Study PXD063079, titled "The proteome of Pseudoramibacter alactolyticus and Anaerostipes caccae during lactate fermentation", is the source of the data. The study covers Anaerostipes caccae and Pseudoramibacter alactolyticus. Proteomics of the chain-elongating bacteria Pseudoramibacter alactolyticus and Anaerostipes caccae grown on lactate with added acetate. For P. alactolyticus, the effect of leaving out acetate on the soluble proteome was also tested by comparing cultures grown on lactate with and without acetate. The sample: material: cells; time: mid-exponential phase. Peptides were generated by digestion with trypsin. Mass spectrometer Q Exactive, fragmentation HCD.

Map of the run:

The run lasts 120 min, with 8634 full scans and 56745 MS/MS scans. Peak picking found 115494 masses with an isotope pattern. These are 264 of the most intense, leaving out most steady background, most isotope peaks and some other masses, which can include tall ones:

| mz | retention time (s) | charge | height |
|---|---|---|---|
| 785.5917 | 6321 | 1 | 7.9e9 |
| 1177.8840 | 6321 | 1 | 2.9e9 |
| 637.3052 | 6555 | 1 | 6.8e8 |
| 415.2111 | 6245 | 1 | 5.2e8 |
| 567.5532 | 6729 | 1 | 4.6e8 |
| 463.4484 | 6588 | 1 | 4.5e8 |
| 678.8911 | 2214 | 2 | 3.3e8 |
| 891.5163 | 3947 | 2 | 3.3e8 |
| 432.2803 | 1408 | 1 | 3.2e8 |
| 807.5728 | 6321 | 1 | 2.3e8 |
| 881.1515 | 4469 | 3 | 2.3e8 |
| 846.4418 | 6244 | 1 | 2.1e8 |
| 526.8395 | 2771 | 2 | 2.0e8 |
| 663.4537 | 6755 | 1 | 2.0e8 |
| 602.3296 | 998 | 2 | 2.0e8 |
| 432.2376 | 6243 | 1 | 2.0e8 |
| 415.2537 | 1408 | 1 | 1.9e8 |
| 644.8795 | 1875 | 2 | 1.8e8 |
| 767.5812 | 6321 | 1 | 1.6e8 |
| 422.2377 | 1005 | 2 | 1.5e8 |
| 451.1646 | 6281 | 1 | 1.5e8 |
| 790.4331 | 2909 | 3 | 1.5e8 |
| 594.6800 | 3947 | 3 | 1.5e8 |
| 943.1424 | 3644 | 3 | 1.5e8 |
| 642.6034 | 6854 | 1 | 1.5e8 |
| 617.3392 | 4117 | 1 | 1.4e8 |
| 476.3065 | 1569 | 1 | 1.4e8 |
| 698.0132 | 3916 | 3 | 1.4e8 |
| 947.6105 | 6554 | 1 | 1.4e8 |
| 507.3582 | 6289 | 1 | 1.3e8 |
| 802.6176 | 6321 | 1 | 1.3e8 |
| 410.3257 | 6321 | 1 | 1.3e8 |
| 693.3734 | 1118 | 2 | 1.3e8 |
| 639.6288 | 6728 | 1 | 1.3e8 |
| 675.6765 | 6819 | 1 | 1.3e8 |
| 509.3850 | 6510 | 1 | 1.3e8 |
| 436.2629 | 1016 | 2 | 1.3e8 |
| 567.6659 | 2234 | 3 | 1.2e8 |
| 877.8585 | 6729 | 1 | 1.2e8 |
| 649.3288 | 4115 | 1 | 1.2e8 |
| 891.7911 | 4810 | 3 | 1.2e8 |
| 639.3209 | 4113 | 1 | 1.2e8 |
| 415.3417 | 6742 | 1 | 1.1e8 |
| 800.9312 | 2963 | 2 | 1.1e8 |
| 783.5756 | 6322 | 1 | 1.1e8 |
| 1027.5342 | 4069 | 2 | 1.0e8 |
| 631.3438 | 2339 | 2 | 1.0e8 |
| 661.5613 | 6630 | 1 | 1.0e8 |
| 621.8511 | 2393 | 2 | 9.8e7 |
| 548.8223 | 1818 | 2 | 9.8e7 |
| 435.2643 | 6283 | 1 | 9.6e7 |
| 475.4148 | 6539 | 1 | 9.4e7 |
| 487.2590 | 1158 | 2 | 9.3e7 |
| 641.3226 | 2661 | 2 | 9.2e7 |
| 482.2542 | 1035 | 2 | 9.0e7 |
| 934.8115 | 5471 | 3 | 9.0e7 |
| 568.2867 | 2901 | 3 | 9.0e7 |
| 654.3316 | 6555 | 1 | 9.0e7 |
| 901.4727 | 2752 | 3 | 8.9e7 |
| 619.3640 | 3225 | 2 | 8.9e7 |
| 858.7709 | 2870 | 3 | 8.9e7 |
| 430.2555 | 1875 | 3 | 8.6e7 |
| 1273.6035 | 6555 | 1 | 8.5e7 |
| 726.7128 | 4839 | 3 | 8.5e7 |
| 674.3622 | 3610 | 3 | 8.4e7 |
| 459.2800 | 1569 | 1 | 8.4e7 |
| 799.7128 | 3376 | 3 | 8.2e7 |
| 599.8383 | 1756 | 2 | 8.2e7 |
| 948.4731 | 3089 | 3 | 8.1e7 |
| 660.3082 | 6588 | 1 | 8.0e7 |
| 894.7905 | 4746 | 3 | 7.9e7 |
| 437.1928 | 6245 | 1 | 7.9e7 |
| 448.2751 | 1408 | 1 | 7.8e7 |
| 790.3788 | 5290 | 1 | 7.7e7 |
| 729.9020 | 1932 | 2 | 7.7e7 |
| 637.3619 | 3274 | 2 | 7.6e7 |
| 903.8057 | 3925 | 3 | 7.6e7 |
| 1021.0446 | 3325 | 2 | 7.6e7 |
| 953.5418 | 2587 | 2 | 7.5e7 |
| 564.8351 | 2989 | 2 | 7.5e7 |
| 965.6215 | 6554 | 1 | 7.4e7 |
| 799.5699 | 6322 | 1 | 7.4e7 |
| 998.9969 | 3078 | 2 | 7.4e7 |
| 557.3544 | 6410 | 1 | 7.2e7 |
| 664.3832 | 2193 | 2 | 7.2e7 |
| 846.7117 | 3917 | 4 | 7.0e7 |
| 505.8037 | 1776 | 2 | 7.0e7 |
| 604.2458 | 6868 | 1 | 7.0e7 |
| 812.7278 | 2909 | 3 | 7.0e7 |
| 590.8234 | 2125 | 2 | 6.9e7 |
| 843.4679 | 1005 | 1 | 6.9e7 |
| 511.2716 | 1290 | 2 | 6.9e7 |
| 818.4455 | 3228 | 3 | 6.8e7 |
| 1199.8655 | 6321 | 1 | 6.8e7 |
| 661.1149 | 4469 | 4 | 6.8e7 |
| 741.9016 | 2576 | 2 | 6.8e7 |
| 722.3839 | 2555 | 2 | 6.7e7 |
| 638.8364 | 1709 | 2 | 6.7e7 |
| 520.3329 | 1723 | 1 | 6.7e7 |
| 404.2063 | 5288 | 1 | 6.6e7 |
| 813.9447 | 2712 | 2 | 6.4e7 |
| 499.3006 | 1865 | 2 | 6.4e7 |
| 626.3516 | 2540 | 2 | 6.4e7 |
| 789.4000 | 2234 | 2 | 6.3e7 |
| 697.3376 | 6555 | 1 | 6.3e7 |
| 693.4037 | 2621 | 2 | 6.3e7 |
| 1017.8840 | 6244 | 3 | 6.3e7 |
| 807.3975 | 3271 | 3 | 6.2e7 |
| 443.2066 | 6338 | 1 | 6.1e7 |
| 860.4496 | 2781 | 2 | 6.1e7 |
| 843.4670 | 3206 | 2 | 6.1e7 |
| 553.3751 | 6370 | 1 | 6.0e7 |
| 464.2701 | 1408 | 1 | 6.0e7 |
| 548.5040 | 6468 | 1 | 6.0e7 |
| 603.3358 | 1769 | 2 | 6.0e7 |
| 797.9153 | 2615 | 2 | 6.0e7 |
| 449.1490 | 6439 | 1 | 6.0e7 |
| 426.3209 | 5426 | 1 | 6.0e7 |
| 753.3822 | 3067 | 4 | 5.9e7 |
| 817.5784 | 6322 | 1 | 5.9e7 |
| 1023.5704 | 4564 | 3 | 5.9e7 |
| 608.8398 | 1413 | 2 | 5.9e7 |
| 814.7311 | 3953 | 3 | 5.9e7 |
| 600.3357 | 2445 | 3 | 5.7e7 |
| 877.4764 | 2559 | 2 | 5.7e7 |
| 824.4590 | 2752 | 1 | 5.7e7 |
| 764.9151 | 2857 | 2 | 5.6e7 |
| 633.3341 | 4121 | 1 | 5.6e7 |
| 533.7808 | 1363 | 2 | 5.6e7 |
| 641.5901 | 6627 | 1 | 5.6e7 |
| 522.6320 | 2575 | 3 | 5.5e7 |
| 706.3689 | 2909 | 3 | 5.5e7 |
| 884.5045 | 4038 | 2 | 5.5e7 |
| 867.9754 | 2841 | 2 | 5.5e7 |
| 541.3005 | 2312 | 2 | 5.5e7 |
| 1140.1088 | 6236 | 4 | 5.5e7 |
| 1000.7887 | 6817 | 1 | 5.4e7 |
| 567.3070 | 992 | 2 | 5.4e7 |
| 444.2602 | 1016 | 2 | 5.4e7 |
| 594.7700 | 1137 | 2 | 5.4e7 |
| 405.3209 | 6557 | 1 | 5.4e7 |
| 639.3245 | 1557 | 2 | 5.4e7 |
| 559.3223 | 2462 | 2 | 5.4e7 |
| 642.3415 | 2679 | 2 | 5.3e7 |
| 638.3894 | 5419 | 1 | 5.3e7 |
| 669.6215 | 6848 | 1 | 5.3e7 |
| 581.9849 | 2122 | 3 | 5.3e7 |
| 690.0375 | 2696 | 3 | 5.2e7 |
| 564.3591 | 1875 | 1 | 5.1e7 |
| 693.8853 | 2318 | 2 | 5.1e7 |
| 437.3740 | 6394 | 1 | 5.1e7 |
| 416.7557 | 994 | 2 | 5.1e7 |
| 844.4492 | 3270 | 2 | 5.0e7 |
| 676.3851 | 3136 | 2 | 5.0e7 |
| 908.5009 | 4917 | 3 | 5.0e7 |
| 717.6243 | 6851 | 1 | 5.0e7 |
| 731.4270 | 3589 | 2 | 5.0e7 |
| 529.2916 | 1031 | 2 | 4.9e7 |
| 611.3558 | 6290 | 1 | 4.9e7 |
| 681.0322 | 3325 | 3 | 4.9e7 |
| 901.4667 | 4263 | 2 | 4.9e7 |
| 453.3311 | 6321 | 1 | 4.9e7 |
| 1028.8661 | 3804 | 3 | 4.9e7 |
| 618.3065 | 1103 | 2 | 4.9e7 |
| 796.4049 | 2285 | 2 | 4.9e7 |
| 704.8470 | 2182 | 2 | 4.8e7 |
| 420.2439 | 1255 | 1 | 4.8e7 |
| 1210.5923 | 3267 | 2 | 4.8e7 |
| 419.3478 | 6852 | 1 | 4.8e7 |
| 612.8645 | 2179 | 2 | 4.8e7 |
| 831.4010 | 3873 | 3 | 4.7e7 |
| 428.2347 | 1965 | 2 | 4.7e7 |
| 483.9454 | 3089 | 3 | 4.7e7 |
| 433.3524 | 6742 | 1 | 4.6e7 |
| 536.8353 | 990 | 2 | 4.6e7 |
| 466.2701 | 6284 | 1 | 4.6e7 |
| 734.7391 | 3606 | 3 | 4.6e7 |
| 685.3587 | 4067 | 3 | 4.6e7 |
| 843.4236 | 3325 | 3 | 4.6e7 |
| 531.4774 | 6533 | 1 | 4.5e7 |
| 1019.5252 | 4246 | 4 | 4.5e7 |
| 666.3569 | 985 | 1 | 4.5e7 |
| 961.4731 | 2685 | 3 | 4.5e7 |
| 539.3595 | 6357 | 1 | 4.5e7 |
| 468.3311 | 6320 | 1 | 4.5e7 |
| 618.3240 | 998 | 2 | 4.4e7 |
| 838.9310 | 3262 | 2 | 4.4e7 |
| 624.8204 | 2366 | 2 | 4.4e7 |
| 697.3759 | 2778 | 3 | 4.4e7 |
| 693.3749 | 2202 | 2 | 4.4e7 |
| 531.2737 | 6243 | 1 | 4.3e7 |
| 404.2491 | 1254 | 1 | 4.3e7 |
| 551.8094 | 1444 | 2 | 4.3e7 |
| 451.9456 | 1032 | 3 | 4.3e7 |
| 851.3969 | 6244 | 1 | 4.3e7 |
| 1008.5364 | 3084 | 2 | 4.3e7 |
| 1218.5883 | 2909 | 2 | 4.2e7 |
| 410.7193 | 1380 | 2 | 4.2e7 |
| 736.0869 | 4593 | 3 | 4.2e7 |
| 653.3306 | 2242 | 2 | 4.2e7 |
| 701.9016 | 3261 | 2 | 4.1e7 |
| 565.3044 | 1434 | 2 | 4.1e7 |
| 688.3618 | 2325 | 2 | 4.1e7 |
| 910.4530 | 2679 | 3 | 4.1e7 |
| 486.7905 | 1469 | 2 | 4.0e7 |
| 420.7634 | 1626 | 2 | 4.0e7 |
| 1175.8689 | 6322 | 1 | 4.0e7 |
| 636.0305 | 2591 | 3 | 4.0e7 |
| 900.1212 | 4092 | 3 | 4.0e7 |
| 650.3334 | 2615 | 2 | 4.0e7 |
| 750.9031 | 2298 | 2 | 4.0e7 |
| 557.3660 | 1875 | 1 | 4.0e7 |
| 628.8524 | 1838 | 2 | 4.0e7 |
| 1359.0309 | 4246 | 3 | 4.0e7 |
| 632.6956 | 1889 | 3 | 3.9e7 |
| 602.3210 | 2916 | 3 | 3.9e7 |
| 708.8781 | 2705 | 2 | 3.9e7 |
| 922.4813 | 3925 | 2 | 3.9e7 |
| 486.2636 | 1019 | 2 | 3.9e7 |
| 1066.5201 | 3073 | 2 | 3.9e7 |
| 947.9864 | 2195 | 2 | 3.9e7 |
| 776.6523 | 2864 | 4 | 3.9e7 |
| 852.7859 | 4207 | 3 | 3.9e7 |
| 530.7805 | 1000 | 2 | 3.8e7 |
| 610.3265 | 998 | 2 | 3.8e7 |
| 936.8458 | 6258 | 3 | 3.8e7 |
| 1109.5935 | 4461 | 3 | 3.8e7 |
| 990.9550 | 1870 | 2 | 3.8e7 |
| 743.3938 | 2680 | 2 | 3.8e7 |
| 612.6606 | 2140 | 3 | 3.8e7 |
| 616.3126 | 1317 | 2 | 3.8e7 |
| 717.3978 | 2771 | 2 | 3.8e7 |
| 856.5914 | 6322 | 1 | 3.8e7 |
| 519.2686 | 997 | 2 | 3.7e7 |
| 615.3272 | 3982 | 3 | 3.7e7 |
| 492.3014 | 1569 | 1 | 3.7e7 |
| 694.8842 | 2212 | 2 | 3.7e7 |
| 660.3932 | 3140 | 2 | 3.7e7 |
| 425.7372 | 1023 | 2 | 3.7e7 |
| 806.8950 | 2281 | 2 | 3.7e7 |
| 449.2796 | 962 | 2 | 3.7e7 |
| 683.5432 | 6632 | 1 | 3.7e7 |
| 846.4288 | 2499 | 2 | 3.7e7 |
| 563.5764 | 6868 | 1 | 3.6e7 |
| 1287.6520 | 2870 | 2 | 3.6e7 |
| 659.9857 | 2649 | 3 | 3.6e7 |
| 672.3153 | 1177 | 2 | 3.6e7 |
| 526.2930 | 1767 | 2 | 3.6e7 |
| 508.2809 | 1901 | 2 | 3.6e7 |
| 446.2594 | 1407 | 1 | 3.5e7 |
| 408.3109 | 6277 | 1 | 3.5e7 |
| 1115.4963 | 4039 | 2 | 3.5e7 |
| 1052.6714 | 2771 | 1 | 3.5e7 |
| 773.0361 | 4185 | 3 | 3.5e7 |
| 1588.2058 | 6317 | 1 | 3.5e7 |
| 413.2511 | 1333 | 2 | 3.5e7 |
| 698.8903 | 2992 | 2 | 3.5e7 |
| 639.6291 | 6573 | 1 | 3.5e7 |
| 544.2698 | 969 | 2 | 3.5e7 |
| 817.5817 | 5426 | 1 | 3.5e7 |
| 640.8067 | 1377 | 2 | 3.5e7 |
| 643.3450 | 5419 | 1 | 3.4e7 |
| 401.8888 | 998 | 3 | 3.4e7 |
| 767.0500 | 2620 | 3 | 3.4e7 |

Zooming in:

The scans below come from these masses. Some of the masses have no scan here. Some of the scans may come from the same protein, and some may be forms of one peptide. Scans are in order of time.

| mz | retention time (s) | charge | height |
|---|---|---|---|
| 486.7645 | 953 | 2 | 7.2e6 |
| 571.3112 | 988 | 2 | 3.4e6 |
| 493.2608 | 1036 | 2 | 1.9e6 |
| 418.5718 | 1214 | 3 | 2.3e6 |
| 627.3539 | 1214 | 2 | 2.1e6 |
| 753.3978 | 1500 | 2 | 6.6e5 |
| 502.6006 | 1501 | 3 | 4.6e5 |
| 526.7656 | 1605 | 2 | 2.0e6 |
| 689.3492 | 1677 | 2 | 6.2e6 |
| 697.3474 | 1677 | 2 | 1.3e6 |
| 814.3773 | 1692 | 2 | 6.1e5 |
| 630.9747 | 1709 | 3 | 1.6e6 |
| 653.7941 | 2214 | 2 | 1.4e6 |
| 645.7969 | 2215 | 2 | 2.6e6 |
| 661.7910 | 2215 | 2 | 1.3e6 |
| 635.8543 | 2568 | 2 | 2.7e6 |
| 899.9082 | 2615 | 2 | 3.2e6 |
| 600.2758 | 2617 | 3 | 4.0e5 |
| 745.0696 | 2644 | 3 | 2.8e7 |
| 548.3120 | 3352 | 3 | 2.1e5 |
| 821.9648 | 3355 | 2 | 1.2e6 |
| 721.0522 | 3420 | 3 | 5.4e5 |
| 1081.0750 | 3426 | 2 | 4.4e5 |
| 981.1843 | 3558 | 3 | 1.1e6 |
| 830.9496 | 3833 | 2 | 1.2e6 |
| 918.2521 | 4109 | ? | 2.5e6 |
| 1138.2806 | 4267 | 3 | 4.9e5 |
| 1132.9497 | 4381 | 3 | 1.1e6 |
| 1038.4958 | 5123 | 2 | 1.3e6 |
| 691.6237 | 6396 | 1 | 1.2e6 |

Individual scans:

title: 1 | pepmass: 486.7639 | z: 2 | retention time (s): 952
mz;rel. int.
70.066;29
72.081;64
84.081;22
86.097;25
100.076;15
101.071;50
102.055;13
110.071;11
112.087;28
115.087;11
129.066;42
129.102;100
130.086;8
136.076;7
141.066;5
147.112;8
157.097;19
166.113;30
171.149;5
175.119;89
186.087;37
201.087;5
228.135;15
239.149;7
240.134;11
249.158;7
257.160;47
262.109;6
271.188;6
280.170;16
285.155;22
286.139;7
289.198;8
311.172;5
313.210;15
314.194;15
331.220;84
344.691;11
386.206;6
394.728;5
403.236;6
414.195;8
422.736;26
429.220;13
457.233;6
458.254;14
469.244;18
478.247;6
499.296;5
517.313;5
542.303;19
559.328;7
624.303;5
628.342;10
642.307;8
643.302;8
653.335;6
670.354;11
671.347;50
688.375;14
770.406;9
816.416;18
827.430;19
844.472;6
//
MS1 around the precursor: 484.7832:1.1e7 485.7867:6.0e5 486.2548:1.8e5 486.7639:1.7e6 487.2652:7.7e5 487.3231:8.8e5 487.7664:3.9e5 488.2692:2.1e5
Fragment assignments:
ion	m/z
y1	175.119
y2	331.220
y4	559.328
y4^2	280.170
y5	688.375
y5^2	344.691
y7	844.472
y7^2	422.736
y8^2	458.254
b2	129.066
b3	186.087
b4	285.155
b5	414.195
b7	642.307
y2-H2O	313.210
y2-NH3	314.194
y3-NH3	429.220
y4-NH3	542.303
y5-H2O	670.354
y5-NH3	671.347
y6-NH3	770.406
y7-NH3	827.430
b7-H2O	624.303
a2	101.071
a4	257.160
a5	386.206
precursor-NH3^2	478.247
int GV-CO	129.102
int GV	157.097
int AGV	228.135
int GVE	286.139
Imm-V	72.081
Imm-L/I	86.097
Imm-E	102.055
Imm-R-NH3	112.087
Candidates:
- GAGVEIDRR, very high
Protein: Pyridine nucleotide-disulfide oxidoreductase (HMP0721_2297, E6MJW2)

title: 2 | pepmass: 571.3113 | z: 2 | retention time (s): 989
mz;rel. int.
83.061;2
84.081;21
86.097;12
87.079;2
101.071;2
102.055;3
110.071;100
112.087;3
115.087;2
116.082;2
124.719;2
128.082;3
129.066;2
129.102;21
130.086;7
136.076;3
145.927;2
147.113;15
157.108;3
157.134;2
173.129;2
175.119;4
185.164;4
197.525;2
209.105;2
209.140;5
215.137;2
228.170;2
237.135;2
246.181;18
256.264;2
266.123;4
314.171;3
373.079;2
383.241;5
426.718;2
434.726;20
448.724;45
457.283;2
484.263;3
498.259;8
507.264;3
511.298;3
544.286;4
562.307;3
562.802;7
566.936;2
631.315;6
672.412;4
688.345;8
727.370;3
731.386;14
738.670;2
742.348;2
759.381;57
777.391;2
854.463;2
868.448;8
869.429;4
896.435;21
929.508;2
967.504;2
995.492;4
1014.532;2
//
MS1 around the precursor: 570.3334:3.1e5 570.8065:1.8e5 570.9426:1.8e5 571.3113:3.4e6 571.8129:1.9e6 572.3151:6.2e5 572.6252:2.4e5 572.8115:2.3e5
Fragment assignments:
ion	m/z
y1	147.113
y2	246.181
y3	383.241
y5	511.298
y8	854.463
b5	631.315
b6	688.345
b7	759.381
b8	896.435
b8^2	448.724
b9^2	498.259
y1-H2O	129.102
y1-NH3	130.086
y2-H2O	228.170
y9-H2O	967.504
b7-NH3	742.348
a7	731.386
a8	868.448
precursor-H2O^2	562.307
precursor-NH3^2	562.802
int GA-CO	101.071
int GA	129.066
int AH	209.105
int HV-CO	209.140
int TL	215.137
int HV	237.135
int GAH	266.123
Imm-K-NH3	84.081
Imm-L/I	86.097
Imm-E	102.055
Imm-H	110.071
Imm-R-NH3	112.087
Candidates:
- RMTLEGAHVK, very high
Protein: Pyridine nucleotide-disulfide oxidoreductase (HMP0721_2297, E6MJW2)

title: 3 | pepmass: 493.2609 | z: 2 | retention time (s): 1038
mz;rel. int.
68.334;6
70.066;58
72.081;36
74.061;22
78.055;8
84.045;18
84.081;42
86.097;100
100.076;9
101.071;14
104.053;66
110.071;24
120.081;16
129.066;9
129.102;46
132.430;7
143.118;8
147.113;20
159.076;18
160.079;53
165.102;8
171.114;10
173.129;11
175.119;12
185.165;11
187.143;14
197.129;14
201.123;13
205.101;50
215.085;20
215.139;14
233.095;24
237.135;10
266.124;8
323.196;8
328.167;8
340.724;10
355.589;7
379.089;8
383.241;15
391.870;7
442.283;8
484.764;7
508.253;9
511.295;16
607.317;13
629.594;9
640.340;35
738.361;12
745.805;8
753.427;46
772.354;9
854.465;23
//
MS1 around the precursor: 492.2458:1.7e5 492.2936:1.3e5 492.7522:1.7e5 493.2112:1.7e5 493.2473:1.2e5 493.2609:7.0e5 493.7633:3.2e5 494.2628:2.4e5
Relative to scan 2, the neutral mass is about 156.10 Da lighter. Recurring here: scan 2's y1, y3, y5 and y8.
Fragment assignments:
ion	m/z
y1	147.113
y3	383.241
y5	511.295
y6	640.340
y7	753.427
y8	854.465
b2	233.095
y1-H2O	129.102
b2-H2O	215.085
b3-H2O	328.167
a2	205.101
int GA-CO	101.071
int GA	129.066
int TL-CO	187.143
int TL-H2O	197.129
int TL	215.139
int HV	237.135
int GAH	266.124
Imm-V	72.081
Imm-T	74.061
Imm-E-H2O	84.045
Imm-K-NH3	84.081
Imm-L/I	86.097
Imm-M	104.053
Imm-H	110.071
Candidates:
- MTLEGAHVK, very high
Protein: Pyridine nucleotide-disulfide oxidoreductase (HMP0721_2297, E6MJW2)

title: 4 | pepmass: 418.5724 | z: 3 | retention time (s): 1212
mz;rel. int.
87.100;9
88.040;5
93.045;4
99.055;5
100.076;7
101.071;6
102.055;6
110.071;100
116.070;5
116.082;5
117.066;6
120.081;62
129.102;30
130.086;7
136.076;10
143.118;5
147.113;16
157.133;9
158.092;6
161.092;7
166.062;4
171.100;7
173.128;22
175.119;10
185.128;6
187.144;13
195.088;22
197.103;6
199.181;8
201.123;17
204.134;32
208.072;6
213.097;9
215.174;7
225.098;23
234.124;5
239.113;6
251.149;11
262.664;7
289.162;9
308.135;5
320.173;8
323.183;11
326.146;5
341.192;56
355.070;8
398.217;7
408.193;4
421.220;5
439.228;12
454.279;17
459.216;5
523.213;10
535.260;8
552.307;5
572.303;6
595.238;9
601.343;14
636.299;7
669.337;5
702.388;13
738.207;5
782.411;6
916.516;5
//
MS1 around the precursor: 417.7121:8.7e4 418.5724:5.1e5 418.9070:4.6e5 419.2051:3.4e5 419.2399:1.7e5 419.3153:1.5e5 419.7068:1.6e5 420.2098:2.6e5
Fragment assignments:
ion	m/z
y1	147.113
y2	204.134
y3	341.192
y3^2	171.100
y4	454.279
y5	601.343
y6	702.388
y8	916.516
b2	201.123
b4	439.228
b5	552.307
y1-H2O	129.102
y1-NH3	130.086
y3-H2O	323.183
b3-H2O	320.173
b4-H2O	421.220
b7-H2O	782.411
a2	173.128
int HG	195.088
int SH-CO	197.103
int SH	225.098
int HT	239.113
int IH	251.149
int SHT-H2O	308.135
int SHT	326.146
int FIH	398.217
Imm-H	110.071
Imm-F	120.081
Candidates:
- LSHTITFIHGK, very high
Protein: Pyridine nucleotide-disulfide oxidoreductase (HMP0721_2297, E6MJW2)

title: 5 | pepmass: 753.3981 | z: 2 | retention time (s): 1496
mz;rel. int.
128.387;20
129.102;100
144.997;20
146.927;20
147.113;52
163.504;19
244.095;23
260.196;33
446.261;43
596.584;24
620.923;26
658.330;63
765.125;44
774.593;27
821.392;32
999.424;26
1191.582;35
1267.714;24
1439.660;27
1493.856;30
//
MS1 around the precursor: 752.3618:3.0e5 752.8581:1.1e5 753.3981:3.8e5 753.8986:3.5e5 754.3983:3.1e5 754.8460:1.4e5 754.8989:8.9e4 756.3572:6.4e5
Fragment assignments:
ion	m/z
y1	147.113
y2	260.196
y4	446.261
y6	658.330
y7	821.392
y10	1191.582
y1-H2O	129.102
Candidates:
- KSVLEQYPDGELK, very high
Protein: Pyridine nucleotide-disulfide oxidoreductase (HMP0721_2297, E6MJW2)

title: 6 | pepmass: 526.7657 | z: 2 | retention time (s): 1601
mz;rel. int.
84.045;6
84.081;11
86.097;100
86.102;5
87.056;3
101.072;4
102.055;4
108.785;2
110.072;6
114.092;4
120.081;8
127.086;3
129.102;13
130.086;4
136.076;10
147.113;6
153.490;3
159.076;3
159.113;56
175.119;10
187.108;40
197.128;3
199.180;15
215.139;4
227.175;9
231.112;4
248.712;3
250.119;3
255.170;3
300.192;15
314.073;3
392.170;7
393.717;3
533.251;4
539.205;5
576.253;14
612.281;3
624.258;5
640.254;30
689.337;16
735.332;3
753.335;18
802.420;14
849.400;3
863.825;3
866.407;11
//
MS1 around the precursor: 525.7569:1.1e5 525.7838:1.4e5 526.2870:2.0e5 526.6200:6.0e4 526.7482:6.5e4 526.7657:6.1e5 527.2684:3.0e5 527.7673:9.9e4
Fragment assignments:
ion	m/z
y1	175.119
y3	392.170
y4	539.205
y5	640.254
y6	753.335
b2	187.108
b3	300.192
y5-CH4SO	576.253
y6-CH4SO	689.337
y6-H2O	735.332
y7-CH4SO	802.420
y7-NH3	849.400
a2	159.113
int LT-H2O	197.128
int IL-CO	199.180
int LT	215.139
int IL	227.175
Imm-L/I	86.097
Candidates:
- SVILTM(ox)GC(cam)R, very high
Protein: Pyridine nucleotide-disulfide oxidoreductase (HMP0721_2297, E6MJW2)

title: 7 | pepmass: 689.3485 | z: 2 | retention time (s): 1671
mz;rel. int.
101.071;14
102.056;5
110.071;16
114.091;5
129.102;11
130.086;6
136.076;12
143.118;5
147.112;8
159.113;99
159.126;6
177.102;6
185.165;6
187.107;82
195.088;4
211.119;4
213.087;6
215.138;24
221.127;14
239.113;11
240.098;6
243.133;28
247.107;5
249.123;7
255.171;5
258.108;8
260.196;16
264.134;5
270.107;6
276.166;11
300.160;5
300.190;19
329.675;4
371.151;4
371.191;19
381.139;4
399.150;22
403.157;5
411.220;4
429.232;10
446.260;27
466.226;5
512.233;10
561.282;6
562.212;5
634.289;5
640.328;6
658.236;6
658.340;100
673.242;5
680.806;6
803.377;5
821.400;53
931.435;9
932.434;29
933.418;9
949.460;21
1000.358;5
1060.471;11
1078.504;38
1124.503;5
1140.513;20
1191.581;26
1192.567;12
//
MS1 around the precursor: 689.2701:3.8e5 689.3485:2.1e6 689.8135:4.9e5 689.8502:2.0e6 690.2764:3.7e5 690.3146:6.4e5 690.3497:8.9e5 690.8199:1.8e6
Against scan 5, the neutral mass is about 128.10 Da lighter. The peaks in common include scan 5's y1, y2, y4, y6, y7 and y10.
Fragment assignments:
ion	m/z
y1	147.112
y2	260.196
y4	446.260
y5	561.282
y6	658.340
y6^2	329.675
y7	821.400
y8	949.460
y9	1078.504
y10	1191.581
b2	187.107
b3	300.190
b4	429.232
b8	932.434
y1-H2O	129.102
y1-NH3	130.086
y6-H2O	640.328
y8-H2O^2	466.226
b4-H2O	411.220
a2	159.113
int PD	213.087
int LE-CO	215.138
int EQ-H2O	240.098
int LE	243.133
int EQ	258.108
int PDG	270.107
int LEQ	371.191
int PDGE	399.150
int PDGEL	512.233
Imm-Q	101.071
Imm-E	102.056
Imm-Y	136.076
Candidates:
- SVLEQYPDGELK, very high
Protein: Pyridine nucleotide-disulfide oxidoreductase (HMP0721_2297, E6MJW2)

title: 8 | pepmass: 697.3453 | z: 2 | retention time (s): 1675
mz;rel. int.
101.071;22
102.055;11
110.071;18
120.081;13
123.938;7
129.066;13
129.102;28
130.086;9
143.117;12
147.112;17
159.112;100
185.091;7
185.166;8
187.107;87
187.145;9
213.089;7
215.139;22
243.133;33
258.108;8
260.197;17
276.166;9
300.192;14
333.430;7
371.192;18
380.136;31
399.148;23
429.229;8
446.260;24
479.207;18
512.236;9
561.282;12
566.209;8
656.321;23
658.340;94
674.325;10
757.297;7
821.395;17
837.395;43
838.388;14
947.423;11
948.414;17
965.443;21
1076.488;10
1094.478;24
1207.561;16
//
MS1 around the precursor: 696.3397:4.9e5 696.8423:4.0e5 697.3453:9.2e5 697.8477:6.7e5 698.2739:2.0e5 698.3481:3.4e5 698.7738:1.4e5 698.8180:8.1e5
Compared with scan 7, this peptide measures about 15.99 Da heavier. Shared peaks include scan 7's b2, b3, b4, y1, y2, y4 and y5. Shifted by that mass: scan 7's b8 to 948.414, y6 to 674.325, y7 to 837.395, y8 to 965.443, y9 to 1094.478.
Fragment assignments:
ion	m/z
y1	147.112
y2	260.197
y4	446.260
y5	561.282
y6	674.325
y7	837.395
y8	965.443
y9	1094.478
y10	1207.561
b2	187.107
b3	300.192
b4	429.229
b8	948.414
y1-H2O	129.102
y1-NH3	130.086
y6-H2O	656.321
y8-H2O	947.423
y9-H2O	1076.488
a2	159.112
int LE-CO	215.139
int LE	243.133
int EQ	258.108
int LEQ	371.192
Imm-Q	101.071
Imm-E	102.055
Candidates:
- SVLEQYP(ox)DGELK, moderate
Protein: Pyridine nucleotide-disulfide oxidoreductase (HMP0721_2297, E6MJW2), if the peptide is right

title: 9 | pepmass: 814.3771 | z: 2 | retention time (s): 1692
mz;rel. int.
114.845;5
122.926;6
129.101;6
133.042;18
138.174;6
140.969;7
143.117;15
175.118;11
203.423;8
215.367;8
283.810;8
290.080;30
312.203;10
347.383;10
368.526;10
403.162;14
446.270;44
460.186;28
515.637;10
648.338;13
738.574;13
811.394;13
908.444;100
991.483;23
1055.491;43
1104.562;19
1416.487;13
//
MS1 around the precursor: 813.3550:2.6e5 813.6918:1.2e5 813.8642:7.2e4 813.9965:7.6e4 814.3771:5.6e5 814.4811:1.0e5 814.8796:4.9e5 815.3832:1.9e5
Fragment assignments:
ion	m/z
y1	175.118
y4	446.270
y6	648.338
y7	811.394
y8	908.444
y9	1055.491
b4	460.186
y9-CH4SO	991.483
y10-CH4SO	1104.562
a2	143.117
int C(cam)E	290.080
int C(cam)EI	403.162
Imm-C(cam)	133.042
Candidates:
- AVC(cam)EIM(ox)PYSN(deam)GLTR, very high
Protein: Pyridine nucleotide-disulfide oxidoreductase (HMP0721_2297, E6MJW2)

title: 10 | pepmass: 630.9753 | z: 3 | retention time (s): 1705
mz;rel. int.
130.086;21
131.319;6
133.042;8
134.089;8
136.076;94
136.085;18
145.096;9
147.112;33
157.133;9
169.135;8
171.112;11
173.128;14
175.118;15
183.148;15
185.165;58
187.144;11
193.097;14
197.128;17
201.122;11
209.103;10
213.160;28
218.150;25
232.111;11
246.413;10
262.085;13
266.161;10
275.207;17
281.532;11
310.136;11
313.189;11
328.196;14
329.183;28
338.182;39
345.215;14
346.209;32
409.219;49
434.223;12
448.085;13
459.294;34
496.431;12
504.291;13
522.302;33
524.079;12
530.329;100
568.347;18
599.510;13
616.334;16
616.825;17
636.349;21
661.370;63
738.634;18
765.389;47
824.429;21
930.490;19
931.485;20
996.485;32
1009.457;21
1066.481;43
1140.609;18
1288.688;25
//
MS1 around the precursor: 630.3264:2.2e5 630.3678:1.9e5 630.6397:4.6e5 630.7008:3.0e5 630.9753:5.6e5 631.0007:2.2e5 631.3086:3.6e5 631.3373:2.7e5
Fragment assignments:
ion	m/z
y1	147.112
y2	218.150
y3	346.209
y4	459.294
y5	530.329
y6	661.370
y7	824.429
y9	996.485
b2	201.122
b3	338.182
b4	409.219
b5	522.302
b6	636.349
b7	765.389
b9	1009.457
b10	1066.481
y1-NH3	130.086
y3-H2O	328.196
y3-NH3	329.183
b5-H2O	504.291
a2	173.128
int HA	209.103
int ALQ	313.189
Imm-Y	136.076
Candidates:
- TVHAINEEDGYMALQAK selected as M+1, very high
Protein: Pyridine nucleotide-disulfide oxidoreductase (HMP0721_2297, E6MJW2)

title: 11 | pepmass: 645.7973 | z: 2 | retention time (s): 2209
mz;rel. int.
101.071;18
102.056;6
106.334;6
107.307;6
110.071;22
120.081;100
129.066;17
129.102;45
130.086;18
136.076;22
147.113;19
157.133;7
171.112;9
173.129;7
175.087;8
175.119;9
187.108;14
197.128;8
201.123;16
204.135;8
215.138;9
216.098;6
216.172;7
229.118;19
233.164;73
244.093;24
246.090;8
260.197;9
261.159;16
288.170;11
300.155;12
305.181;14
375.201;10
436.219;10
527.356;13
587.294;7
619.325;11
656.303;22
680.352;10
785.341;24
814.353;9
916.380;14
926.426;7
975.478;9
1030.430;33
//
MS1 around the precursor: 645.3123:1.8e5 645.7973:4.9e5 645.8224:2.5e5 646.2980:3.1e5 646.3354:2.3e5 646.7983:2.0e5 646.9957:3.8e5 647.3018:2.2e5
Fragment assignments:
ion	m/z
y1	147.113
y2	204.135
y3	305.181
y4	436.219
y6	656.303
y7	785.341
y8	916.380
y9	1030.430
b2	261.159
b3	375.201
y1-H2O	129.102
y1-NH3	130.086
y2-NH3	187.108
a2	233.164
int NM	246.090
Imm-E	102.056
Imm-F	120.081
Imm-Y	136.076
Candidates:
- FINMEGYMTGK, very high
Protein: Pyridine nucleotide-disulfide oxidoreductase (HMP0721_2297, E6MJW2)

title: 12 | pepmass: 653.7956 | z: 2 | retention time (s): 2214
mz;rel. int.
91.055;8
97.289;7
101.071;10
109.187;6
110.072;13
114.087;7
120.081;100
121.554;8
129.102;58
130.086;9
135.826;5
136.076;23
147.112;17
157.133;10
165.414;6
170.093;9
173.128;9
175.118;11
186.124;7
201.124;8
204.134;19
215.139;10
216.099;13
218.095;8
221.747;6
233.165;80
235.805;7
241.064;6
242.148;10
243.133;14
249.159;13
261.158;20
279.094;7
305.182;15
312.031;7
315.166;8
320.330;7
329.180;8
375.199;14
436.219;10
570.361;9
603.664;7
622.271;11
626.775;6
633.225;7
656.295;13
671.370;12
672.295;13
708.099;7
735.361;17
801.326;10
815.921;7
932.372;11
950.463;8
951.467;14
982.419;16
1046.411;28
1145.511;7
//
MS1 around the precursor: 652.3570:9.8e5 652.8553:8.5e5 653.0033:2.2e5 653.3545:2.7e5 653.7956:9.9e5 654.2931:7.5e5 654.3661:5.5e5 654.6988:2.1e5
Against scan 11, this peptide measures about 16.00 Da heavier. Recurring here: scan 11's b2, b3, y1, y2, y3, y4 and y6. Shifted by that mass: that scan's y8 to 932.372, y9 to 1046.411.
Fragment assignments:
ion	m/z
y1	147.112
y2	204.134
y3	305.182
y4	436.219
y6	656.295
y8	932.372
y9	1046.411
b2	261.158
b3	375.199
y1-H2O	129.102
y1-NH3	130.086
y2-H2O	186.124
y9-CH4SO	982.419
a2	233.165
Imm-F	120.081
Imm-Y	136.076
Candidates:
- FINM(ox)EGYMTGK, low
- FINMEGYM(ox)TGK, low
Protein: Pyridine nucleotide-disulfide oxidoreductase (HMP0721_2297, E6MJW2)

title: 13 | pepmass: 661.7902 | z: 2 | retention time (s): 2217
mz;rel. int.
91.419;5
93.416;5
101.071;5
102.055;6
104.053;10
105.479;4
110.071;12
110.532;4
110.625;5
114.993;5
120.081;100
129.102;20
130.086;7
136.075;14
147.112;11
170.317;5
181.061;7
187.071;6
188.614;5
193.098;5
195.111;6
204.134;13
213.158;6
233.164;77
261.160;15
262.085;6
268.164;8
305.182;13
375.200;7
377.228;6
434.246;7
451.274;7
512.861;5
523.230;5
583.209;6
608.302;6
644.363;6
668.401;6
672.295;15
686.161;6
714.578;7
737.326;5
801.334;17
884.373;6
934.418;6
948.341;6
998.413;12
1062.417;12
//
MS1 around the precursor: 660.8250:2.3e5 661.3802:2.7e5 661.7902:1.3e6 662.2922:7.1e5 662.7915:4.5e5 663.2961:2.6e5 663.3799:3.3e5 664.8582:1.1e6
Against scan 11, the neutral mass is about 31.99 Da heavier. Shared peaks include that scan's b2, b3, y1, y2 and y3. Moved by the same mass: that scan's y9 to 1062.417.
Fragment assignments:
ion	m/z
y1	147.112
y2	204.134
y3	305.182
y6	672.295
y7	801.334
y9	1062.417
b2	261.160
b3	375.200
y1-H2O	129.102
y1-NH3	130.086
y6-CH4SO	608.302
y8-CH4SO	884.373
a2	233.164
int EG	187.071
int NM(ox)	262.085
Imm-E	102.055
Imm-M	104.053
Imm-F	120.081
Imm-Y	136.075
Candidates:
- FINM(ox)EGYM(ox)TGK, very high
Protein: Pyridine nucleotide-disulfide oxidoreductase (HMP0721_2297, E6MJW2)

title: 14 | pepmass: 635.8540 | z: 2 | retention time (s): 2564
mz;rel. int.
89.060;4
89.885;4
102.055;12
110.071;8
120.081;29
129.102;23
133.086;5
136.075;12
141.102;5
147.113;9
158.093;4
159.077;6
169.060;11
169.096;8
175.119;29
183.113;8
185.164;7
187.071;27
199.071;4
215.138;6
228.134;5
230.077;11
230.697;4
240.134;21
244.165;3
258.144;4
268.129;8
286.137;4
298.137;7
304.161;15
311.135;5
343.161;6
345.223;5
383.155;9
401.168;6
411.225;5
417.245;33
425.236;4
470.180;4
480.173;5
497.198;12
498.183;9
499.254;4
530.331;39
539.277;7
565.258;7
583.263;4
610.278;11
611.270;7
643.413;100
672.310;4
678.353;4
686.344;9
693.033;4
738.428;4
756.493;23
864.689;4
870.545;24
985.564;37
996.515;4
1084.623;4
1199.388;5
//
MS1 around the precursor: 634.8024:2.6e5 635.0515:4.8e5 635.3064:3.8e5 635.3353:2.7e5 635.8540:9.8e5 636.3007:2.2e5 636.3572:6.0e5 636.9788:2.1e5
Fragment assignments:
ion	m/z
y1	175.119
y2	304.161
y3	417.245
y4	530.331
y5	643.413
y6	756.493
y7	870.545
y8	985.564
y9	1084.623
b2	187.071
b3	286.137
b4	401.168
y1-NH3	158.093
b2-H2O	169.060
b3-H2O	268.129
b4-H2O	383.155
b5-H2O	497.198
b5-NH3	498.183
b6-H2O	610.278
b6-NH3	611.270
a1	102.055
a2	159.077
a3	258.144
int NI	228.134
int DN	230.077
int DNI	343.161
Candidates:
- EGVDNILILER, very high
Protein: Pyridine nucleotide-disulfide oxidoreductase (HMP0721_2297, E6MJW2)

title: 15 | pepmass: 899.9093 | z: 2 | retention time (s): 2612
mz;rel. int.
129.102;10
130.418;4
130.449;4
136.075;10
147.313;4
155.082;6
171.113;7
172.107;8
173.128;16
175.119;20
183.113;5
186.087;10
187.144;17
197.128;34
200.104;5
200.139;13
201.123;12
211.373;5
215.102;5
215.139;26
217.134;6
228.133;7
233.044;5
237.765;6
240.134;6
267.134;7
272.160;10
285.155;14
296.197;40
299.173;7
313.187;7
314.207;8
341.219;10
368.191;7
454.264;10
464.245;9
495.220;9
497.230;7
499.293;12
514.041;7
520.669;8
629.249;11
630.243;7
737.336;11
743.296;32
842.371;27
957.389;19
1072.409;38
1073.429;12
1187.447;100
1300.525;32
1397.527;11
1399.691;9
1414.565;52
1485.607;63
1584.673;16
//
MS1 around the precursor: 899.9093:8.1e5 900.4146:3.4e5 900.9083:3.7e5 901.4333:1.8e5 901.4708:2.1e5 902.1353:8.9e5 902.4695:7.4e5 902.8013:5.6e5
Fragment assignments:
ion	m/z
y1	175.119
y4	629.249
y5	743.296
y6	842.371
y7	957.389
y8	1072.409
y9	1187.447
y10	1300.525
y11	1414.565
y12	1485.607
y13	1584.673
b2	215.139
b3	314.207
b5	499.293
b2-H2O	197.128
b3-H2O	296.197
a2	187.144
int VA	171.113
int TV-CO	173.128
int TV-H2O	183.113
int AN	186.087
int NL-CO	200.139
int TV	201.123
int DV	215.102
int NL	228.133
int TVA	272.160
int VAN	285.155
int ANL	299.173
Imm-Y	136.075
Candidates:
- ITVANLDDDVNC(cam)YMR, very high
Protein: Pyridine nucleotide-disulfide oxidoreductase (HMP0721_2297, E6MJW2)

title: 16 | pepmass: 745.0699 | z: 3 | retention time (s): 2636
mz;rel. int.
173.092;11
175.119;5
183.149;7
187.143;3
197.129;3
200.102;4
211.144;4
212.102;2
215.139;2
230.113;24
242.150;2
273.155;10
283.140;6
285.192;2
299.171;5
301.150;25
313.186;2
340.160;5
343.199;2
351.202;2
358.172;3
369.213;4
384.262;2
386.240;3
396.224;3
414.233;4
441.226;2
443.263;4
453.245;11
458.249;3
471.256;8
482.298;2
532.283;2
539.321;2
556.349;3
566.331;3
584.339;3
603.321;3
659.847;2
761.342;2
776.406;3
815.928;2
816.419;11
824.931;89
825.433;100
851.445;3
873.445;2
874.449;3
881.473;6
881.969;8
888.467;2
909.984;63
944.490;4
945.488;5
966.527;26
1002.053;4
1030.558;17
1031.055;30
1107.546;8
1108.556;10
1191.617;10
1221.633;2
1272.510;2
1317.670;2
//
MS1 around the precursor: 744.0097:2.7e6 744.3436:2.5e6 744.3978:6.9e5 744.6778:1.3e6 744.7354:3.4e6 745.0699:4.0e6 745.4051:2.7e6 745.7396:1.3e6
Fragment assignments:
ion	m/z
y1	175.119
y5	532.283
y6	603.321
y8	851.445
y12	1191.617
y15^2	776.406
y16^2	824.931
y17^2	881.473
y18^2	909.984
y19^2	966.527
y20^2	1002.053
y21^2	1030.558
b2	173.092
b3	230.113
b4	301.150
b5	414.233
b6	471.256
b7	584.339
y16-H2O^2	815.928
y16-NH3^2	816.419
b3-H2O	212.102
b4-H2O	283.140
b5-H2O	396.224
b6-H2O	453.245
b7-H2O	566.331
a4	273.155
a5	386.240
a6	443.263
a7	556.349
int IP-CO	183.149
int AQ	200.102
int IP	211.144
int GAI	242.150
int GAIG	299.171
int AGAI	313.186
int GTAQ	358.172
int PGFR	458.249
y16^2+i	825.433
y17^2+i	881.969
y21^2+i	1031.055
Candidates:
- TAGAIGIPGFRPSGVFTAGTAQR selected as M+1, very high
Protein: Pyridine nucleotide-disulfide oxidoreductase (HMP0721_2297, E6MJW2)

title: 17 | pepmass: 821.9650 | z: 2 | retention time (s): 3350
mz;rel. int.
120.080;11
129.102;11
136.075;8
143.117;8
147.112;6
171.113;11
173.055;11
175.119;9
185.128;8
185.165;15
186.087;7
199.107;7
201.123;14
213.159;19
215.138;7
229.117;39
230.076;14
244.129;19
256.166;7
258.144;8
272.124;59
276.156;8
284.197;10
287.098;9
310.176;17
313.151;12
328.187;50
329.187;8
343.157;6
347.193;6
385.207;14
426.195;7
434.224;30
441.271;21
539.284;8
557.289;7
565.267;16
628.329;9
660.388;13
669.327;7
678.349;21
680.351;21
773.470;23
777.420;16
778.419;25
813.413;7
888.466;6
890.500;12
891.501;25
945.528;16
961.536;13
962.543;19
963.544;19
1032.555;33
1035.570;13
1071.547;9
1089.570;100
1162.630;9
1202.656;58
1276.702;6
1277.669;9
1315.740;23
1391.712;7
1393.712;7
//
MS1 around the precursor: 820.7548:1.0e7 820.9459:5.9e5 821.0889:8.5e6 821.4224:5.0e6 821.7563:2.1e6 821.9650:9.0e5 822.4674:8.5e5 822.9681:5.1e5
Fragment assignments:
ion	m/z
y1	175.119
y6	660.388
y7	773.470
y9	945.528
y10	1032.555
y11	1089.570
y12	1202.656
y13	1315.740
b2	229.117
b3	328.187
b4	441.271
b3-H2O	310.176
a2	201.123
int LG-CO	143.117
int LG	171.113
int GD	173.055
int VI-CO	185.165
int VI	213.159
int LGS	258.144
int ILG	284.197
Candidates:
- EVVILGSGDIGLIMAR, very high
Protein: Pyridine nucleotide-disulfide oxidoreductase (HMP0721_2297, E6MJW2)

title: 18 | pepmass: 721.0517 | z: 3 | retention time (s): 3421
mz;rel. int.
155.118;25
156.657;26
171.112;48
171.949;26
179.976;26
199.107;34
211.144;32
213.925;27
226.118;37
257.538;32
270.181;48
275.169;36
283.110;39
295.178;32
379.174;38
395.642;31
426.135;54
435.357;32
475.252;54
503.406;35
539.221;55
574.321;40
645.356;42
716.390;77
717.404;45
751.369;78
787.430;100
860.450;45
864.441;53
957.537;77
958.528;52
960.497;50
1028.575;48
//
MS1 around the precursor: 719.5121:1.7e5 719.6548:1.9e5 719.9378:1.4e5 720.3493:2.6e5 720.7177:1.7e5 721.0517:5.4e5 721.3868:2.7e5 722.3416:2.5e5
Fragment assignments:
ion	m/z
y2	275.169
y4	475.252
y5	574.321
y6	645.356
y7	716.390
y8	787.430
y10	957.537
y11	1028.575
b3	426.135
b4	539.221
b6	751.369
b7	864.441
b9-H2O	960.497
a2	283.110
int IG	171.112
int GPA	226.118
int VIG	270.181
Candidates:
- M(ox)YDIIVIGGGPAGLAAAVEAQK selected as M+1, very high
Protein: Pyridine nucleotide-disulfide oxidoreductase (HMP0721_2297, E6MJW2)

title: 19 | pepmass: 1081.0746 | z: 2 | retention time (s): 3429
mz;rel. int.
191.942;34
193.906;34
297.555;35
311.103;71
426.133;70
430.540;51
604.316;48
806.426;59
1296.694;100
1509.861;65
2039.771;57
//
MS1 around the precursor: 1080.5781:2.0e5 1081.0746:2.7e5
Fragment assignments:
ion	m/z
y15	1296.694
b2	311.103
b3	426.133
Candidates:
- M(ox)YDIIVIGGGPAGLAAAVEAQK selected as M+1, low
Protein: Pyridine nucleotide-disulfide oxidoreductase (HMP0721_2297, E6MJW2), if the peptide is right

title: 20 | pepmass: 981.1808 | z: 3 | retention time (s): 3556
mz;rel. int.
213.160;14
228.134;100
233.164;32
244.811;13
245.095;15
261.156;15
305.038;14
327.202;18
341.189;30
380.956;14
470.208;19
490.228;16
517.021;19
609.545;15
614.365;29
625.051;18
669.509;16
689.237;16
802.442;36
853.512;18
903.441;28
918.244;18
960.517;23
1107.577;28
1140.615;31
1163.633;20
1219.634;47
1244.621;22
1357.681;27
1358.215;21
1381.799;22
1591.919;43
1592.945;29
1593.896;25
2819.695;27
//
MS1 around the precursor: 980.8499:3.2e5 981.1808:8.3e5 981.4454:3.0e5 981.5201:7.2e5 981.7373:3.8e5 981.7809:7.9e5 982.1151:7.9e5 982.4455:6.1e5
Fragment assignments:
ion	m/z
y3	341.189
y10	1140.615
y12	1381.799
y14	1591.919
y20^2	1163.633
b2	228.134
b3	327.202
Candidates:
- NIVQC(cam)LDDYDIPLKLSHTITFIHGK selected as M+1, moderate
- NIVQ(deam)C(cam)LDDYDIPLKLSHTITFIHGK, very low
Protein: Pyridine nucleotide-disulfide oxidoreductase (HMP0721_2297, E6MJW2)

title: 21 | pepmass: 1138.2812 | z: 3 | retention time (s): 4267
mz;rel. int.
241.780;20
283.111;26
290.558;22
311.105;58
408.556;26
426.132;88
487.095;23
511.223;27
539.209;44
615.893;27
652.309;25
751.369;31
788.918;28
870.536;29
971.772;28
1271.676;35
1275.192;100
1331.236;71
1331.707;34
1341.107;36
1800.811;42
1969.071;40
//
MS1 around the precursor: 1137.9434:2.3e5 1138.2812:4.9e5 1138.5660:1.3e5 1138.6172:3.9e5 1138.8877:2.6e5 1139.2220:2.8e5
Fragment assignments:
ion	m/z
y7	870.536
y27^2	1331.236
b2	311.105
b3	426.132
b4	539.209
b5	652.309
b6	751.369
a2	283.111
a4	511.223
Candidates:
- M(ox)YDIIVIGGGPAGLAAAVEAQKEGVDNILILER selected as M+1, low
Protein: Pyridine nucleotide-disulfide oxidoreductase (HMP0721_2297, E6MJW2), if the peptide is right

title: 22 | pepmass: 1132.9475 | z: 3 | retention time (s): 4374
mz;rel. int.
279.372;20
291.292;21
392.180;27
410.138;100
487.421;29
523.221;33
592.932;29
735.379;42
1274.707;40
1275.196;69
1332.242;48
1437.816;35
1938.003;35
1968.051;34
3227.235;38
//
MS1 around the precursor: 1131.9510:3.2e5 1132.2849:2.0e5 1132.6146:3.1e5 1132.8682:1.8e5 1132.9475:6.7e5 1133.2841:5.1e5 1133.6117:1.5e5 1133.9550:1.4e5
Fragment assignments:
ion	m/z
y18	1968.051
y26^2	1274.707
b3	410.138
b4	523.221
b6	735.379
int YDI	392.180
Candidates:
- MYDIIVIGGGPAGLAAAVEAQKEGVDNILILER selected as M+1, low
- MYDIIVIGGGPAGLAAAVEAQKEGVDN(deam)ILILER, very low
Protein: Pyridine nucleotide-disulfide oxidoreductase (HMP0721_2297, E6MJW2), if the peptide is right

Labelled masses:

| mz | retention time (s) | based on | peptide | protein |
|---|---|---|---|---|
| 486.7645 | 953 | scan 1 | GAGVEIDRR | Pyridine nucleotide-disulfide oxidoreductase (E6MJW2) |
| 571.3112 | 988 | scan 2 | RMTLEGAHVK | Pyridine nucleotide-disulfide oxidoreductase (E6MJW2) |
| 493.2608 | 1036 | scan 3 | MTLEGAHVK | Pyridine nucleotide-disulfide oxidoreductase (E6MJW2) |
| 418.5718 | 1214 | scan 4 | LSHTITFIHGK | Pyridine nucleotide-disulfide oxidoreductase (E6MJW2) |
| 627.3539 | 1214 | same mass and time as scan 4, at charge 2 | LSHTITFIHGK | Pyridine nucleotide-disulfide oxidoreductase (E6MJW2) |
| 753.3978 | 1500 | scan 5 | KSVLEQYPDGELK | Pyridine nucleotide-disulfide oxidoreductase (E6MJW2) |
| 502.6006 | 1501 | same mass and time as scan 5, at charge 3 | KSVLEQYPDGELK | Pyridine nucleotide-disulfide oxidoreductase (E6MJW2) |
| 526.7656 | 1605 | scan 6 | SVILTM(ox)GC(cam)R | Pyridine nucleotide-disulfide oxidoreductase (E6MJW2) |
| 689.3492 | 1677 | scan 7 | SVLEQYPDGELK | Pyridine nucleotide-disulfide oxidoreductase (E6MJW2) |
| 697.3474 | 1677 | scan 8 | SVLEQYP(ox)DGELK (uncertain) | Pyridine nucleotide-disulfide oxidoreductase (E6MJW2), if the peptide is right |
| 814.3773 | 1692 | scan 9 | AVC(cam)EIM(ox)PYSN(deam)GLTR | Pyridine nucleotide-disulfide oxidoreductase (E6MJW2) |
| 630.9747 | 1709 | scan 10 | TVHAINEEDGYMALQAK selected as M+1 | Pyridine nucleotide-disulfide oxidoreductase (E6MJW2) |
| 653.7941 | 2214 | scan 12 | FINM(ox)EGYMTGK (site uncertain) | Pyridine nucleotide-disulfide oxidoreductase (E6MJW2) |
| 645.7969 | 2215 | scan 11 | FINMEGYMTGK | Pyridine nucleotide-disulfide oxidoreductase (E6MJW2) |
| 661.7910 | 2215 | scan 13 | FINM(ox)EGYM(ox)TGK | Pyridine nucleotide-disulfide oxidoreductase (E6MJW2) |
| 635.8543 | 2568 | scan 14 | EGVDNILILER | Pyridine nucleotide-disulfide oxidoreductase (E6MJW2) |
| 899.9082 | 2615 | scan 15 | ITVANLDDDVNC(cam)YMR | Pyridine nucleotide-disulfide oxidoreductase (E6MJW2) |
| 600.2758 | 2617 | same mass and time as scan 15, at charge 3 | ITVANLDDDVNC(cam)YMR | Pyridine nucleotide-disulfide oxidoreductase (E6MJW2) |
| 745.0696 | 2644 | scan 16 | TAGAIGIPGFRPSGVFTAGTAQR selected as M+1 | Pyridine nucleotide-disulfide oxidoreductase (E6MJW2) |
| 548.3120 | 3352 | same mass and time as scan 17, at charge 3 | EVVILGSGDIGLIMAR | Pyridine nucleotide-disulfide oxidoreductase (E6MJW2) |
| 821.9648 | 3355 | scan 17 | EVVILGSGDIGLIMAR | Pyridine nucleotide-disulfide oxidoreductase (E6MJW2) |
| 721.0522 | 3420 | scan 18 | M(ox)YDIIVIGGGPAGLAAAVEAQK selected as M+1 | Pyridine nucleotide-disulfide oxidoreductase (E6MJW2) |
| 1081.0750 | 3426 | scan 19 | M(ox)YDIIVIGGGPAGLAAAVEAQK selected as M+1 (uncertain) | Pyridine nucleotide-disulfide oxidoreductase (E6MJW2), if the peptide is right |
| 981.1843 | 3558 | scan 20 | NIVQC(cam)LDDYDIPLKLSHTITFIHGK selected as M+1 (uncertain) | Pyridine nucleotide-disulfide oxidoreductase (E6MJW2) |
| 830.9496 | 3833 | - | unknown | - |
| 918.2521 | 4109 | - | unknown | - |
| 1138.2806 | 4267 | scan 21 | M(ox)YDIIVIGGGPAGLAAAVEAQKEGVDNILILER selected as M+1 (uncertain) | Pyridine nucleotide-disulfide oxidoreductase (E6MJW2), if the peptide is right |
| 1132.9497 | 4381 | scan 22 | MYDIIVIGGGPAGLAAAVEAQKEGVDNILILER selected as M+1 (uncertain) | Pyridine nucleotide-disulfide oxidoreductase (E6MJW2), if the peptide is right |
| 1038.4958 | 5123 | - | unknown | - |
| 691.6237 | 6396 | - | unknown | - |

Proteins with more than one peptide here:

- Scans 1, 2, 3, 4, 5, 6, 7, 9, 10, 11, 12, 13, 14, 15, 16, 17, 18 and 20: 16 peptides of Pyridine nucleotide-disulfide oxidoreductase (HMP0721_2297, E6MJW2). These scans cover residues 1-33, 95-120, 123-221, 266-274, 348-362 and 401-413 of its 422 residues. Scans 8, 19, 21 and 22 may belong here too.